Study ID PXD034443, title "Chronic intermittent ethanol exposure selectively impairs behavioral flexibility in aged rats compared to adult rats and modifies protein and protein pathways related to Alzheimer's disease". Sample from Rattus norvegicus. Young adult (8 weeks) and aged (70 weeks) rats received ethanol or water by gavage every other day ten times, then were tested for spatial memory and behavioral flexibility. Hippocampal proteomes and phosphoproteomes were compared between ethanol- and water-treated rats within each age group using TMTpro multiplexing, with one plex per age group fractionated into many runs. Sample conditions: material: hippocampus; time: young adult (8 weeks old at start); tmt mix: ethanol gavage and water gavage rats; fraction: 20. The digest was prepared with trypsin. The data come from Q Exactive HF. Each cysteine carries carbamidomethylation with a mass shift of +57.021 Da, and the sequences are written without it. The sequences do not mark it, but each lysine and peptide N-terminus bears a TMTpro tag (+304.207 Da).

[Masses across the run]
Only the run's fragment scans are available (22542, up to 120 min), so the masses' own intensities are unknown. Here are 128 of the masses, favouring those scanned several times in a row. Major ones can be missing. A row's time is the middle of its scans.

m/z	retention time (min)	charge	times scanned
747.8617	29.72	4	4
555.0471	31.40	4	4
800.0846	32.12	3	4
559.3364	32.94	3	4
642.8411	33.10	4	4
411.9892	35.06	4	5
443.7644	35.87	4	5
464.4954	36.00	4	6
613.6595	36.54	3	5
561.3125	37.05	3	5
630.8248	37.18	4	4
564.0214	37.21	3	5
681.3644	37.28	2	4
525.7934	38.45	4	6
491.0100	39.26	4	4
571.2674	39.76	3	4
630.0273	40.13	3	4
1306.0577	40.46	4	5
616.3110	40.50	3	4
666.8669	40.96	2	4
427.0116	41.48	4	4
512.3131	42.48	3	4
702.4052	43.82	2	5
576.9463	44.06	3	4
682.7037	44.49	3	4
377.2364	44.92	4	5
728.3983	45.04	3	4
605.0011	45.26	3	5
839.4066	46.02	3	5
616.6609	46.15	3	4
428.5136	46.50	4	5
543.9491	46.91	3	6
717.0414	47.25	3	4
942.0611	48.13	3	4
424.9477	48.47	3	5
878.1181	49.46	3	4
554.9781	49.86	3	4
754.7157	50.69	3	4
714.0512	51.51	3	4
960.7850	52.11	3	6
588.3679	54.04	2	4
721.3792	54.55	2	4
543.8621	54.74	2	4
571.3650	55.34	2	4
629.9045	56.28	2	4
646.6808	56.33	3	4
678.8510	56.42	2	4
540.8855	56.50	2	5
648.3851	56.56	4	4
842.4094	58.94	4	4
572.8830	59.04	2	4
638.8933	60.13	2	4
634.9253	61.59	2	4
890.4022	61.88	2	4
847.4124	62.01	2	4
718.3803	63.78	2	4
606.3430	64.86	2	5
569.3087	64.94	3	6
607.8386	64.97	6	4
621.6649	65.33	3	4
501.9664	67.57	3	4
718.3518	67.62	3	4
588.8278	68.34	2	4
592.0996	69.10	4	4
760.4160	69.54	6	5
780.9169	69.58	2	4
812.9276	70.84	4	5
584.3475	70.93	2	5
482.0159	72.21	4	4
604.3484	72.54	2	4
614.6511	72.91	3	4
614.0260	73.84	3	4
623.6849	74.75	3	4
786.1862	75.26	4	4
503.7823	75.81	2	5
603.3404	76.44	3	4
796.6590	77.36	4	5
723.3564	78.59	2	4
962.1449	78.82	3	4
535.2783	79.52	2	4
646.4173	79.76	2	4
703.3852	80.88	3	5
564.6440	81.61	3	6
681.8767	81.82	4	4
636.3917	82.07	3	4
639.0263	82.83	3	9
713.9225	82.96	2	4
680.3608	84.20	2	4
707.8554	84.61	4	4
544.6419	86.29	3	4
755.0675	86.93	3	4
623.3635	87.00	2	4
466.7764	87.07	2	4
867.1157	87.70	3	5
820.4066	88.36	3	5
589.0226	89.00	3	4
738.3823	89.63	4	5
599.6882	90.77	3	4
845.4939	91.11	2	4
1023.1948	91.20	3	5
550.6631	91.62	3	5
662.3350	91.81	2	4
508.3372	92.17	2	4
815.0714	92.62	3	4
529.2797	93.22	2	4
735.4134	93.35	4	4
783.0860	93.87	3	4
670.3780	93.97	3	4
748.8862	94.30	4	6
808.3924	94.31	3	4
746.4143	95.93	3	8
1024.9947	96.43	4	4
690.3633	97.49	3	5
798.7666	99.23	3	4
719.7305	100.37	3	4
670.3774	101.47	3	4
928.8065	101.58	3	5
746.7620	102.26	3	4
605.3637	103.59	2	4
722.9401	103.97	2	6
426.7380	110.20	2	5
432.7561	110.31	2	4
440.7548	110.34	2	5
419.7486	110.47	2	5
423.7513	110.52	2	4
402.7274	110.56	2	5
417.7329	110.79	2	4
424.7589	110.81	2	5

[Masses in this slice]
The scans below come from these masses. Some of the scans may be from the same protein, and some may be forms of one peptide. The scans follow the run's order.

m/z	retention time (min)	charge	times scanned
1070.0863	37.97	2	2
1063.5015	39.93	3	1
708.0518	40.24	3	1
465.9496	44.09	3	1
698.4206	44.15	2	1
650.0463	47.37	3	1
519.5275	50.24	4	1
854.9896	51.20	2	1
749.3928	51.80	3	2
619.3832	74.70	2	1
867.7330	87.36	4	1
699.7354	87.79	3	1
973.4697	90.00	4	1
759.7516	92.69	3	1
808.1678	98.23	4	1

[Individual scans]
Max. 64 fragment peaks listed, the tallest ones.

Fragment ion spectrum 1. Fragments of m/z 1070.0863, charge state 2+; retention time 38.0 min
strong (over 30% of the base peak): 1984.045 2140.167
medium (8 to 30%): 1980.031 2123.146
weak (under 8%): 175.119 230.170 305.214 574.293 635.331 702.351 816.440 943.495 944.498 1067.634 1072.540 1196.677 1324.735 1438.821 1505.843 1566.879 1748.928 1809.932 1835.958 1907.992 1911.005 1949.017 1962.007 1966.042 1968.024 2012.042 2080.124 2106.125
Peak assignments: 175.119 (y1+ +R), 574.293 (y5+), 702.351 (y6+ +Q), 943.495 (y8+ +QL), 1072.540 (y9+ +E), 635.331 (b3+ +SNE), 1067.634 (b4+ +K), 1196.677 (b5+ +E), 1324.735 (b6+ +Q), 305.214 (tag ion)
Interpretation: SNEKEQLQGLNDR [fairly high, 90%]

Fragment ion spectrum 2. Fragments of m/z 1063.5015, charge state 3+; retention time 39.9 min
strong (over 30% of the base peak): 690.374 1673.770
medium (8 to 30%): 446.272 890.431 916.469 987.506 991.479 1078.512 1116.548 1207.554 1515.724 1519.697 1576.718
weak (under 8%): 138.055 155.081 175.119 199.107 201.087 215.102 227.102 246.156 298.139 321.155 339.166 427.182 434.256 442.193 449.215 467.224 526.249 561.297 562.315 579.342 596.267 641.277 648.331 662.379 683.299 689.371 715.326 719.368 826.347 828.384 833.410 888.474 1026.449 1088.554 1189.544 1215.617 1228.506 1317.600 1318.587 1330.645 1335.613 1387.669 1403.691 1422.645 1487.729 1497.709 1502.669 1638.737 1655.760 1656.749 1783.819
Peak assignments: 175.119 (y1+ +R), 246.156 (y2+ +A), 446.272 (y4+ +TV), 561.297 (y5+ +D), 648.331 (y6+ +S), 719.368 (y7+ +A), 833.410 (y8+ +N), 890.431 (y9+ +G), 991.479 (y10+ +T), 1078.512 (y11+ +S), 1207.554 (y12+ +E), 1335.613 (y13+ +Q), 1422.645 (y14+ +S), 1519.697 (y15+ +P), 1576.718 (y16+ +G), 1673.770 (y17+ +P), 434.256 (b1+ +E), 562.315 (b2+ +Q), 690.374 (b3+ +Q), 916.469 (b5+ +PE), 987.506 (b6+ +A), 1116.548 (b7+ +E), 1215.617 (b8+ +V), 1330.645 (b9+ +D), 1387.669 (b10+ +G), 1515.724 (b11+ +Q), 1189.544 (y12-H2O+), 1317.600 (y13-H2O+), 1318.587 (y13-NH3+), 1502.669 (y15-NH3+), 1655.760 (y17-H2O+), 1656.749 (y17-NH3+), 828.384 (y17-H2O++), 1783.819 (y18-H2O+), 1497.709 (b11-H2O+), 662.379 (a3+), 888.474 (a5+), 1088.554 (a7+), 1487.729 (a11+), 155.081 (int. PG), 199.107 (int. PE-CO), 201.087 (int. EA), 215.102 (int. VD), 227.102 (int. PE), 298.139 (int. PEA), 339.166 (int. PGPS), 427.182 (int. PEAE), 442.193 (int. PSQE), 467.224 (int. PGPSQ), 526.249 (int. PEAEV), 596.267 (int. PGPSQE), 641.277 (int. PEAEVD)
Interpretation: EQQPEAEVDGQPGPSQESTGNASDTVAR [high, 99%]

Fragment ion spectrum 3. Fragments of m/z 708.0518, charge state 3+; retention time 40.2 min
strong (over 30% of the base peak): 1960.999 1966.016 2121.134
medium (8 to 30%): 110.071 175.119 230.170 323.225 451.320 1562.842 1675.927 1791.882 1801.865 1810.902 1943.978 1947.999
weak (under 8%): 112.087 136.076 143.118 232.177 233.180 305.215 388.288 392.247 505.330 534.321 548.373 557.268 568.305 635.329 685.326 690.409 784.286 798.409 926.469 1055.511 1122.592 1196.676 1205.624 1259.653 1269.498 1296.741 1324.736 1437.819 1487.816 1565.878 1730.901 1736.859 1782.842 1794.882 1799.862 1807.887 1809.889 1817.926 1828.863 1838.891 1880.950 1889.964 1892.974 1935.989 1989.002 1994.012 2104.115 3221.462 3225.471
Compared with scan 1, the neutral mass is about 17.02 Da lighter. Shared peaks include that scan's b3+, b5+, b6+ and y1+. Moved by the same mass: scan 1's y5+ to 557.268, y6+ to 685.326, y8+ to 926.469, y9+ to 1055.511.
Peak assignments: 175.119 (y1+ +R), 557.268 (y5+), 685.326 (y6+ +Q), 798.409 (y7+ +L), 926.469 (y8+ +Q), 1055.511 (y9+ +E), 1487.816 (y10+ +K), 1730.901 (y12+ +NE), 392.247 (b1+ +S), 635.329 (b3+ +NE), 534.321 (b4++ +K), 1196.676 (b5+ +E), 1324.736 (b6+ +Q), 1437.819 (b7+ +L), 1565.878 (b8+ +Q), 1296.741 (a6+), 112.087 (imm(R-NH3)), 305.215 (tag ion)
Interpretation: SNEKEQLQGLN(-nh3)DR [medium, 70%]

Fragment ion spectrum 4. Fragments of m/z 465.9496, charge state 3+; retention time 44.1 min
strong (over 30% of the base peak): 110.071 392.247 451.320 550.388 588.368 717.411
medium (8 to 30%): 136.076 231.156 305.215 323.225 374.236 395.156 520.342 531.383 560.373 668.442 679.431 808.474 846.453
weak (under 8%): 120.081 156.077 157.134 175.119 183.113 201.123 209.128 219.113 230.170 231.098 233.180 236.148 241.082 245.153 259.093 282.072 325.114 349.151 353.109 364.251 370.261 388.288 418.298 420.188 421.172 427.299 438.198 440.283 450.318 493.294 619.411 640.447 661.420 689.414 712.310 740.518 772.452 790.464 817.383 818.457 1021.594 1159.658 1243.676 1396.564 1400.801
Peak assignments: 451.320 (y1+ +K), 550.388 (y2+ +V), 679.431 (y3+ +E), 808.474 (y4+ +E), 392.247 (b1+ +S), 588.368 (b3+ +PV), 717.411 (b4+ +E), 846.453 (b5+ +E), 661.420 (y3-H2O+), 790.464 (y4-H2O+), 364.251 (a1+), 560.373 (a3+), 689.414 (a4+), 818.457 (a5+), 231.098 (int. EE-CO), 241.082 (int. EE-H2O), 259.093 (int. EE), 305.215 (tag ion)
Interpretation: SPVEEVK [high, 99%]

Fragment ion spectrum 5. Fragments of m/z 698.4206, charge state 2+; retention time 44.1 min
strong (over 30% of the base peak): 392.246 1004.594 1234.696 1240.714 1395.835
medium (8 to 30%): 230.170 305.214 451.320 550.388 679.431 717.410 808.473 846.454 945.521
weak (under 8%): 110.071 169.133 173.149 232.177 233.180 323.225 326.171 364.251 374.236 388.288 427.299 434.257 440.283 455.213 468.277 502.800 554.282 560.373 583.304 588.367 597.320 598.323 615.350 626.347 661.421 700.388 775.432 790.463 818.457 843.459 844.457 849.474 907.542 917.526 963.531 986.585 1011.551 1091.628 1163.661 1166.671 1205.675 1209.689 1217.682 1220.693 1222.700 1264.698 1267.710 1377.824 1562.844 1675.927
Same neutral mass as scan 4, at another charge and at about the same time. Recurring here: that scan's b1+, b3+, b4+, b5+, y1+, y2+, y3+ and y4+.
Peak assignments: 451.320 (y1+ +K), 550.388 (y2+ +V), 679.431 (y3+ +E), 808.473 (y4+ +E), 907.542 (y5+ +V), 1004.594 (y6+ +P), 502.800 (y6++), 392.246 (b1+ +S), 588.367 (b3+ +PV), 717.410 (b4+ +E), 846.454 (b5+ +E), 945.521 (b6+ +V), 661.421 (y3-H2O+), 790.463 (y4-H2O+), 986.585 (y6-H2O+), 364.251 (a1+), 560.373 (a3+), 818.457 (a5+), 917.526 (a6+), 1395.835 (precursor+), 326.171 (int. PVE), 455.213 (int. PVEE), 554.282 (int. PVEEV), 305.214 (tag ion)
Interpretation: SPVEEVK [high, 99%]

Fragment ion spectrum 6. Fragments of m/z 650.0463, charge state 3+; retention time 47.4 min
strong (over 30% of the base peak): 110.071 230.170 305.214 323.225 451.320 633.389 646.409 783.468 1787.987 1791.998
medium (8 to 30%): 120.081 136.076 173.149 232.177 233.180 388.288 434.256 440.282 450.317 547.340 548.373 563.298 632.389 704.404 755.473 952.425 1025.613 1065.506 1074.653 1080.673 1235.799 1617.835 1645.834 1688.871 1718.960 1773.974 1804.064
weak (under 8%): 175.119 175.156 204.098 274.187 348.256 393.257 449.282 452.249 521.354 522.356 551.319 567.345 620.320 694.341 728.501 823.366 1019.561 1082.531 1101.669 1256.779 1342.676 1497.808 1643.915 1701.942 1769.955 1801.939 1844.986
Peak assignments: 451.320 (y1+ +K), 434.256 (b1+ +E), 563.298 (b2+ +E), 694.341 (b3+ +M), 952.425 (b5+ +EE), 1065.506 (b6+ +L), 1497.808 (b7+ +K), 305.214 (tag ion)
Interpretation: EEMEELKK [fairly high, 90%]

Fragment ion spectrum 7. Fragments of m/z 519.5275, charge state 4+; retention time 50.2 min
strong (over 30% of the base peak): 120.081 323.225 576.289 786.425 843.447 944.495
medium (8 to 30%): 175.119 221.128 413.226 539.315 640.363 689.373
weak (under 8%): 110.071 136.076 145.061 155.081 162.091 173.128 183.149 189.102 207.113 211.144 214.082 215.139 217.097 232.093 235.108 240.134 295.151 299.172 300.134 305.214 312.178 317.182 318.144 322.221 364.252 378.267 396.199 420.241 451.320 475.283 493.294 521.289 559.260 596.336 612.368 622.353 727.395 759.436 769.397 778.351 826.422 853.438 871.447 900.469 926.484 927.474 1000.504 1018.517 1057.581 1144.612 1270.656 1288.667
Peak assignments: 175.119 (y1+ +R), 312.178 (y2+ +H), 413.226 (y3+ +T), 576.289 (y4+ +Y), 689.373 (y5+ +L), 786.425 (y6+ +P), 843.447 (y7+ +G), 944.495 (y8+ +T), 1057.581 (y9+ +I), 1144.612 (y10+ +S), 1288.667 (y12+ +SG), 539.315 (b2+ +FS), 640.363 (b3+ +T), 1018.517 (b7+), 295.151 (y2-NH3+), 396.199 (y3-NH3+), 559.260 (y4-NH3+), 769.397 (y6-NH3+), 826.422 (y7-NH3+), 926.484 (y8-H2O+), 927.474 (y8-NH3+), 1270.656 (y12-H2O+), 622.353 (b3-H2O+), 1000.504 (b7-H2O+), 612.368 (a3+), 145.061 (int. SG), 155.081 (int. GP), 183.149 (int. PL-CO), 207.113 (int. FS-CO), 211.144 (int. PL), 214.082 (int. SGS-H2O), 215.139 (int. IT), 217.097 (int. FS-H2O), 232.093 (int. SGS), 235.108 (int. FS), 110.071 (imm(H)), 120.081 (imm(F)), 136.076 (imm(Y)), 305.214 (tag ion)
Interpretation: FSTFSGSITGPLYTHR [high, 99%]

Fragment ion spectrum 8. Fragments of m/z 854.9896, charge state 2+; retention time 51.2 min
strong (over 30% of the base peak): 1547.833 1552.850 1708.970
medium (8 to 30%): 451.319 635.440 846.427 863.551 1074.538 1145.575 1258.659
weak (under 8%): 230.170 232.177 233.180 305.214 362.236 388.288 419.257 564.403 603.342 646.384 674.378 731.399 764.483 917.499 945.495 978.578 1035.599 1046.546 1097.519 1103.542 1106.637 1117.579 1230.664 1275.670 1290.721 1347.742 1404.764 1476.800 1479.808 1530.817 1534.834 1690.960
Peak assignments: 451.319 (y1+ +K), 564.403 (y2+ +I), 635.440 (y3+ +A), 764.483 (y4+ +E), 863.551 (y5+ +V), 978.578 (y6+ +D), 1035.599 (y7+ +G), 1106.637 (y8+ +A), 1290.721 (y10+ +PS), 1347.742 (y11+ +G), 362.236 (b1+ +G), 419.257 (b2+ +G), 603.342 (b4+ +PS), 674.378 (b5+ +A), 731.399 (b6+ +G), 846.427 (b7+ +D), 945.495 (b8+ +V), 1074.538 (b9+ +E), 1145.575 (b10+ +A), 1258.659 (b11+ +I), 646.384 (a5+), 917.499 (a8+), 1046.546 (a9+), 1117.579 (a10+), 1230.664 (a11+), 1708.970 (precursor+), 305.214 (tag ion)
Interpretation: GGPSAGDVEAIK [high, 99%]

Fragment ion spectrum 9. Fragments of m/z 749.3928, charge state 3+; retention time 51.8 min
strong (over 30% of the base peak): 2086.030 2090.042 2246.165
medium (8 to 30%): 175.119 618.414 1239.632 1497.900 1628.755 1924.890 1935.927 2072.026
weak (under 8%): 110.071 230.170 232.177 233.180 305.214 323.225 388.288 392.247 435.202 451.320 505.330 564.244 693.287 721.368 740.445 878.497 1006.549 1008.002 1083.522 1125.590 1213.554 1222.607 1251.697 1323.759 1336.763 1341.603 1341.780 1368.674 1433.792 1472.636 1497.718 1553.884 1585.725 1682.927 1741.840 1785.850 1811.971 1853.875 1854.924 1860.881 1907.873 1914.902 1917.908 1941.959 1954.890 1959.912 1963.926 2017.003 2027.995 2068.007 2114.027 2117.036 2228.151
Peak assignments: 175.119 (y1+ +R), 435.202 (y3+ +ME), 564.244 (y4+ +E), 693.287 (y5+ +E), 1125.590 (y6+ +K), 1239.632 (y7+ +N), 1368.674 (y8+ +E), 1497.718 (y9+ +E), 1628.755 (y10+ +M), 1741.840 (y11+ +I), 1854.924 (y12+ +L), 392.247 (b1+ +S), 505.330 (b2+ +L), 618.414 (b3+ +I), 878.497 (b5+ +ME), 1553.884 (b8+ +ENK), 1682.927 (b9+ +E), 1811.971 (b10+ +E), 1222.607 (y7-NH3+), 2246.165 (precursor+), 305.214 (tag ion)
Interpretation: SLIMEENKEEMER [high, 99%]

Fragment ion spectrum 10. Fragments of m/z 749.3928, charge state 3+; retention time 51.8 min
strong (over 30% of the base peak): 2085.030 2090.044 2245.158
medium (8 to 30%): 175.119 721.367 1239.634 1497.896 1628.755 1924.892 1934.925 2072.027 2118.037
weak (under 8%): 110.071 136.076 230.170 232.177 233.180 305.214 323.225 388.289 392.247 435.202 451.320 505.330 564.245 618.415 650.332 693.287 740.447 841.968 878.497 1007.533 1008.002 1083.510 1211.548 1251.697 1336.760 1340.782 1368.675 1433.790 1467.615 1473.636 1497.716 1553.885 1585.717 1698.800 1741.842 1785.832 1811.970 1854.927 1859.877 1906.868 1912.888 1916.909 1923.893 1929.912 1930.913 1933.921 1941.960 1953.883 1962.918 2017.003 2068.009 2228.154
The same precursor as scan 9 and at about the same time. The peaks in common include that scan's y4+, y5+, y7+, y8+, y9+, y10+, y11+ and y12+.
Peak assignments: 175.119 (y1+ +R), 435.202 (y3+ +ME), 564.245 (y4+ +E), 693.287 (y5+ +E), 1239.634 (y7+ +NK), 1368.675 (y8+ +E), 1497.716 (y9+ +E), 1628.755 (y10+ +M), 1741.842 (y11+ +I), 1854.927 (y12+ +L), 392.247 (b1+ +S), 505.330 (b2+ +L), 618.415 (b3+ +I), 878.497 (b5+ +ME), 1007.533 (b6+ +E), 1553.885 (b8+ +NK), 841.968 (b9++ +E), 1811.970 (b10+ +E), 305.214 (tag ion)
Interpretation: SLIMEENKEEMER [high, 99%]

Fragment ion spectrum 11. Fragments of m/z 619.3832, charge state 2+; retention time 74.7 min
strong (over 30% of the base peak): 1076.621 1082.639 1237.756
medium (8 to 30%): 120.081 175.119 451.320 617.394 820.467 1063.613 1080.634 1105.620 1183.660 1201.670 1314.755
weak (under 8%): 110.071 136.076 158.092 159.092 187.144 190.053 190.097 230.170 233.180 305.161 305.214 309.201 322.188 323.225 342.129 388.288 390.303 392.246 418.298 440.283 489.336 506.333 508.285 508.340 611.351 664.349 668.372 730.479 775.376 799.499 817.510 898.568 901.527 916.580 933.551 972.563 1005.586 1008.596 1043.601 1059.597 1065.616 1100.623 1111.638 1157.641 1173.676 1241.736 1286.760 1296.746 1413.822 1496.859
Peak assignments: 175.119 (y1+ +R), 322.188 (y2+ +F), 508.285 (y4+ +SV), 820.467 (y7+ +AQL), 418.298 (b1+ +L), 489.336 (b2+ +A), 617.394 (b3+ +Q), 730.479 (b4+ +L), 817.510 (b5+ +S), 916.580 (b6+ +V), 158.092 (y1-NH3+), 305.161 (y2-NH3+), 799.499 (b5-H2O+), 898.568 (b6-H2O+), 390.303 (a1+), 1237.756 (precursor+), 120.081 (imm(F)), 305.214 (tag ion)
Interpretation: LAQLSVFR [high, 99%]

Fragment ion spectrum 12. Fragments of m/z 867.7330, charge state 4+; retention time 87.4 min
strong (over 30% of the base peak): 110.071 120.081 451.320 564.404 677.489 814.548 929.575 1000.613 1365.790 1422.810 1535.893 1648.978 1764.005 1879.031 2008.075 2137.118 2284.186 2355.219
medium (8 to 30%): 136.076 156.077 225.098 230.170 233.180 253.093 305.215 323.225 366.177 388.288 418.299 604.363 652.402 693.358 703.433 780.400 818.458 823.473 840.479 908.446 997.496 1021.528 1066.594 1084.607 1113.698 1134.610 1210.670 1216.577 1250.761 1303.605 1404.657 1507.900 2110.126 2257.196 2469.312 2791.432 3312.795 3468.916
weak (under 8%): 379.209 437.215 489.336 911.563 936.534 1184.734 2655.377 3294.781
Peak assignments: 451.320 (y1+ +K), 564.404 (y2+ +I), 677.489 (y3+ +L), 814.548 (y4+ +H), 929.575 (y5+ +N(deam)), 1000.613 (y6+ +A), 1113.698 (y7+ +L), 1184.734 (y8+ +A), 418.299 (b1+ +L), 489.336 (b2+ +A), 604.363 (b3+ +D), 703.433 (b4+ +V), 818.458 (b5+ +D), 1250.761 (b6+ +K), 1365.790 (b7+ +D), 1422.810 (b8+ +G), 1535.893 (b9+ +L), 1648.978 (b10+ +L), 1764.005 (b11+ +D), 1879.031 (b12+ +D), 2008.075 (b13+ +E), 2137.118 (b14+ +E), 2284.186 (b15+ +F), 2355.219 (b16+ +A), 2791.432 (b20+), 1507.900 (a9+), 225.098 (int. N(deam)H-CO), 253.093 (int. N(deam)H), 366.177 (int. N(deam)HL), 437.215 (int. LAN(deam)H), 110.071 (imm(H)), 120.081 (imm(F)), 305.215 (tag ion)
Interpretation: LADVDKDGLLDDEEFALAN(deam)HLIK [high, 99%]

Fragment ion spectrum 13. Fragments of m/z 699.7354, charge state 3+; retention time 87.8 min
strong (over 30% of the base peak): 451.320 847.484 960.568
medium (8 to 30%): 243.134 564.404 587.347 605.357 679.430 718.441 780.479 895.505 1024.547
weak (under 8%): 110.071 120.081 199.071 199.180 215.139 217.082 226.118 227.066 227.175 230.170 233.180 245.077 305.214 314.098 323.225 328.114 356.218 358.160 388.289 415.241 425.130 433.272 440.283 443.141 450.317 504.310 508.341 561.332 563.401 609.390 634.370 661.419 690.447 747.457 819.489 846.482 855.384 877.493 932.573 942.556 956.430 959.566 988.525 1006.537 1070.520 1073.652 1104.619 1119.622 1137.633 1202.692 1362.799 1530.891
Peak assignments: 451.320 (y1+ +K), 564.404 (y2+ +L), 679.430 (y3+ +D), 780.479 (y4+ +T), 895.505 (y5+ +D), 1024.547 (y6+ +E), 1137.633 (y7+ +L), 433.272 (b1+ +Q), 504.310 (b2+ +A), 605.357 (b3+ +T), 718.441 (b4+ +L), 847.484 (b5+ +E), 960.568 (b6+ +L), 1073.652 (b7+ +L), 1202.692 (b8+ +E), 661.419 (y3-H2O+), 877.493 (y5-H2O+), 1006.537 (y6-H2O+), 1119.622 (y7-H2O+), 587.347 (b3-H2O+), 942.556 (b6-H2O+), 690.447 (a4+), 819.489 (a5+), 932.573 (a6+), 199.071 (int. DT-H2O), 199.180 (int. LL-CO), 215.139 (int. TL), 217.082 (int. DT), 227.066 (int. ED-H2O), 227.175 (int. LL), 243.134 (int. LE), 245.077 (int. ED), 356.218 (int. LEL), 358.160 (int. LED), 305.214 (tag ion)
Interpretation: QATLELLEDTDLK [high, 99%]

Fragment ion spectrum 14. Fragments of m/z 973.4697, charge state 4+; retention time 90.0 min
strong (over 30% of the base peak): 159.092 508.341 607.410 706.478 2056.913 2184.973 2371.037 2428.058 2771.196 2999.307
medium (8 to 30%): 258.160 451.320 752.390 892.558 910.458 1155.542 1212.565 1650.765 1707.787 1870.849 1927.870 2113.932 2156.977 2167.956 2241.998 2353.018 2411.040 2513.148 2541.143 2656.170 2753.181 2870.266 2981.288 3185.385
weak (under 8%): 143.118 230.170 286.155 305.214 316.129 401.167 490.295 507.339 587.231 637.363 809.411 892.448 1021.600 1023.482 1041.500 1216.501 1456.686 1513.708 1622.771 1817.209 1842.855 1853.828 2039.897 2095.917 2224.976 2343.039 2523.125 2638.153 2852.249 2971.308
Peak assignments: 451.320 (y1+ +K), 508.341 (y2+ +G), 607.410 (y3+ +V), 706.478 (y4+ +V), 892.558 (y5+ +W), 1021.600 (y6+ +E), 490.295 (b3+ +GGA), 637.363 (b4+ +F), 752.390 (b5+ +D), 809.411 (b6+ +G), 910.458 (b7+ +T), 1041.500 (b8+ +M), 1155.542 (b9+ +N), 1212.565 (b10+ +G), 1456.686 (b12+ +PF), 1513.708 (b13+ +G), 1650.765 (b14+ +H), 1707.787 (b15+ +G), 1870.849 (b16+ +Y), 1927.870 (b17+ +G), 2056.913 (b18+ +E), 2113.932 (b19+ +G), 2184.973 (b20+ +A), 2241.998 (b21+ +G), 2371.037 (b22+ +E), 2428.058 (b23+ +G), 2541.143 (b24+ +I), 2656.170 (b25+ +D), 2771.196 (b26+ +D), 2870.266 (b27+ +V), 2999.307 (b28+ +E), 3185.385 (b29+ +W), 892.448 (b7-H2O+), 1023.482 (b8-H2O+), 1853.828 (b16-NH3+), 2039.897 (b18-NH3+), 2095.917 (b19-H2O+), 2167.956 (b20-NH3+), 2224.976 (b21-NH3+), 2353.018 (b22-H2O+), 2411.040 (b23-NH3+), 2523.125 (b24-H2O+), 2638.153 (b25-H2O+), 2753.181 (b26-H2O+), 2852.249 (b27-H2O+), 2981.288 (b28-H2O+), 1622.771 (a14+), 1842.855 (a16+), 2156.977 (a20+), 2343.039 (a22+), 2513.148 (a24+), 2971.308 (a28+), 258.160 (int. WV-CO), 286.155 (int. WV), 316.129 (int. EW), 401.167 (int. GIDD), 159.092 (imm(W)), 305.214 (tag ion)
Interpretation: GGAFDGTMNGPFGHGYGEGAGEGIDDVEWVVGK [high, 99%]

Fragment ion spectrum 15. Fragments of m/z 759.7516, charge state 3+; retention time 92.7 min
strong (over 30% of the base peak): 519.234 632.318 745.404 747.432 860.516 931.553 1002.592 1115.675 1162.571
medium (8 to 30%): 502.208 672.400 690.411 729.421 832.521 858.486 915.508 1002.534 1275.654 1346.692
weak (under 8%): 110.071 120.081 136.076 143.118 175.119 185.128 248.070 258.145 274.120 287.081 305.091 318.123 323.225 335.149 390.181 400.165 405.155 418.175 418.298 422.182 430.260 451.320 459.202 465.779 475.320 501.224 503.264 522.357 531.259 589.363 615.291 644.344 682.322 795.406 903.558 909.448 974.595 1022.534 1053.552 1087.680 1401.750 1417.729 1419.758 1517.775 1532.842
Peak assignments: 175.119 (y1+ +R), 335.149 (y2+ +C), 422.182 (y3+ +S), 519.234 (y4+ +P), 632.318 (y5+ +L), 745.404 (y6+ +L), 858.486 (y7+ +L), 915.508 (y8+ +G), 1002.534 (y9+ +S), 1162.571 (y10+ +C), 1275.654 (y11+ +L), 1346.692 (y12+ +A), 1417.729 (y13+ +A), 418.298 (b1+ +L), 475.320 (b2+ +G), 589.363 (b3+ +N), 690.411 (b4+ +T), 747.432 (b5+ +G), 860.516 (b6+ +I), 931.553 (b7+ +A), 1002.592 (b8+ +A), 1115.675 (b9+ +L), 1419.758 (b12+ +CSG), 1532.842 (b13+ +L), 318.123 (y2-NH3+), 405.155 (y3-NH3+), 501.224 (y4-H2O+), 502.208 (y4-NH3+), 615.291 (y5-NH3+), 672.400 (b4-H2O+), 729.421 (b5-H2O+), 1401.750 (b12-H2O+), 832.521 (a6+), 903.558 (a7+), 974.595 (a8+), 1087.680 (a9+), 185.128 (int. IA), 248.070 (int. CS), 258.145 (int. SGL), 274.120 (int. LC), 287.081 (int. CSG-H2O), 305.091 (int. CSG), 418.175 (int. LCSG)
Interpretation: LGNTGIAALCSGLLLPSCR [high, 99%]

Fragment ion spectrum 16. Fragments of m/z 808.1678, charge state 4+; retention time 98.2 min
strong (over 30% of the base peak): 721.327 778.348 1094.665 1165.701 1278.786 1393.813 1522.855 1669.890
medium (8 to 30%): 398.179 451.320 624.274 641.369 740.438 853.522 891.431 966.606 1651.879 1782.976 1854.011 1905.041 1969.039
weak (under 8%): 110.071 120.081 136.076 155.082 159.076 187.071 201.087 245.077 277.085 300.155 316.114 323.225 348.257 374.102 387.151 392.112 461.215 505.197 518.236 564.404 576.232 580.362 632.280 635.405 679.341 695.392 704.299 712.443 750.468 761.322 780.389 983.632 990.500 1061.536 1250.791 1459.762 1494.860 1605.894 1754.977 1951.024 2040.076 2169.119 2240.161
Peak assignments: 398.179 (y3+ +HNQ), 624.274 (y5+ +PE), 721.327 (y6+ +P), 778.348 (y7+ +G), 891.431 (y8+ +L), 990.500 (y9+ +V), 1061.536 (y10+ +A), 641.369 (b4+), 740.438 (b5+ +V), 853.522 (b6+ +L), 966.606 (b7+ +L), 1094.665 (b8+ +Q), 1165.701 (b9+ +A), 1278.786 (b10+ +L), 1393.813 (b11+ +D), 1522.855 (b12+ +E), 1669.890 (b13+ +M(ox)), 1782.976 (b14+ +L), 1854.011 (b15+ +A), 1969.039 (b16+ +D), 2040.076 (b17+ +A), 2169.119 (b18+ +E), 2240.161 (b19+ +A), 704.299 (y6-NH3+), 761.322 (y7-NH3+), 1605.894 (b13-CH4SO+), 1651.879 (b13-H2O+), 1905.041 (b16-CH4SO+), 1951.024 (b16-H2O+), 348.257 (a1+), 712.443 (a5+), 1250.791 (a10+), 1494.860 (a12+), 1754.977 (a14+), 155.082 (int. GP), 159.076 (int. AD-CO), 187.071 (int. AD), 201.087 (int. AE), 245.077 (int. DE), 277.085 (int. EM(ox)), 300.155 (int. ALD), 316.114 (int. DAE), 374.102 (int. DEM(ox)-H2O), 387.151 (int. ADAE), 392.112 (int. DEM(ox)), 461.215 (int. PPEH), 505.197 (int. LDEM(ox)), 110.071 (imm(H))
Interpretation: AAHGVLLQALDEM(ox)LADAEAVLGPPEHNQ [high, 99%]

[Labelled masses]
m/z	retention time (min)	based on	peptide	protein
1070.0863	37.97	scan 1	SNEKEQLQGLNDR	Nefm
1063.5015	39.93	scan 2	EQQPEAEVDGQPGPSQESTGNASDTVAR	Kndc1
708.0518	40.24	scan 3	SNEKEQLQGLN(-nh3)DR (uncertain)	Nefm, if the peptide is right
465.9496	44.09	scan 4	SPVEEVK	Nefm (or a close relative)
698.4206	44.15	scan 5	SPVEEVK	Nefm (or a close relative)
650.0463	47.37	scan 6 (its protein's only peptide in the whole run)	EEMEELKK	Ophn1 (rests on one peptide)
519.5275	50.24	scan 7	FSTFSGSITGPLYTHR	Nefm
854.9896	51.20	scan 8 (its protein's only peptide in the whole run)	GGPSAGDVEAIK	Snrpa1 (rests on one peptide)
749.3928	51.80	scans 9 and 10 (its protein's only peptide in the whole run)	SLIMEENKEEMER	Mmrn2 (rests on one peptide)
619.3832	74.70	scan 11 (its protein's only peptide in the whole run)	LAQLSVFR	Serpine2 (rests on one peptide)
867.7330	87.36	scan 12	LADVDKDGLLDDEEFALAN(deam)HLIK	Ehd1
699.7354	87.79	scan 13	QATLELLEDTDLK	Kndc1
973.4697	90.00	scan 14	GGAFDGTMNGPFGHGYGEGAGEGIDDVEWVVGK	Ehd1
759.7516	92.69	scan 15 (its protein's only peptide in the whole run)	LGNTGIAALCSGLLLPSCR	Rnh1 (rests on one peptide)
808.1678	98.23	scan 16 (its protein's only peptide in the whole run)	AAHGVLLQALDEM(ox)LADAEAVLGPPEHNQ	Irgq (rests on one peptide)

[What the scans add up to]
- Scans 1, 4, 5 and 7: 3 peptides of Neurofilament medium polypeptide (Nefm, P12839). These scans cover residues 98-110, 411-426 and 609-615 of its 846 residues. 1 of the peptides could also come from a close relative. Scan 3 may belong here too.
- Scans 2 and 13: 2 peptides of Kinase non-catalytic C-lobe domain-containing protein 1 (Kndc1, D4A8Q2). These scans cover residues 730-742 and 1031-1058 of its 1742 residues.
- Scans 12 and 14: 2 peptides of EH domain-containing protein 1 (Ehd1, Q641Z6). These scans cover residues 411-443 and 487-509 of its 534 residues.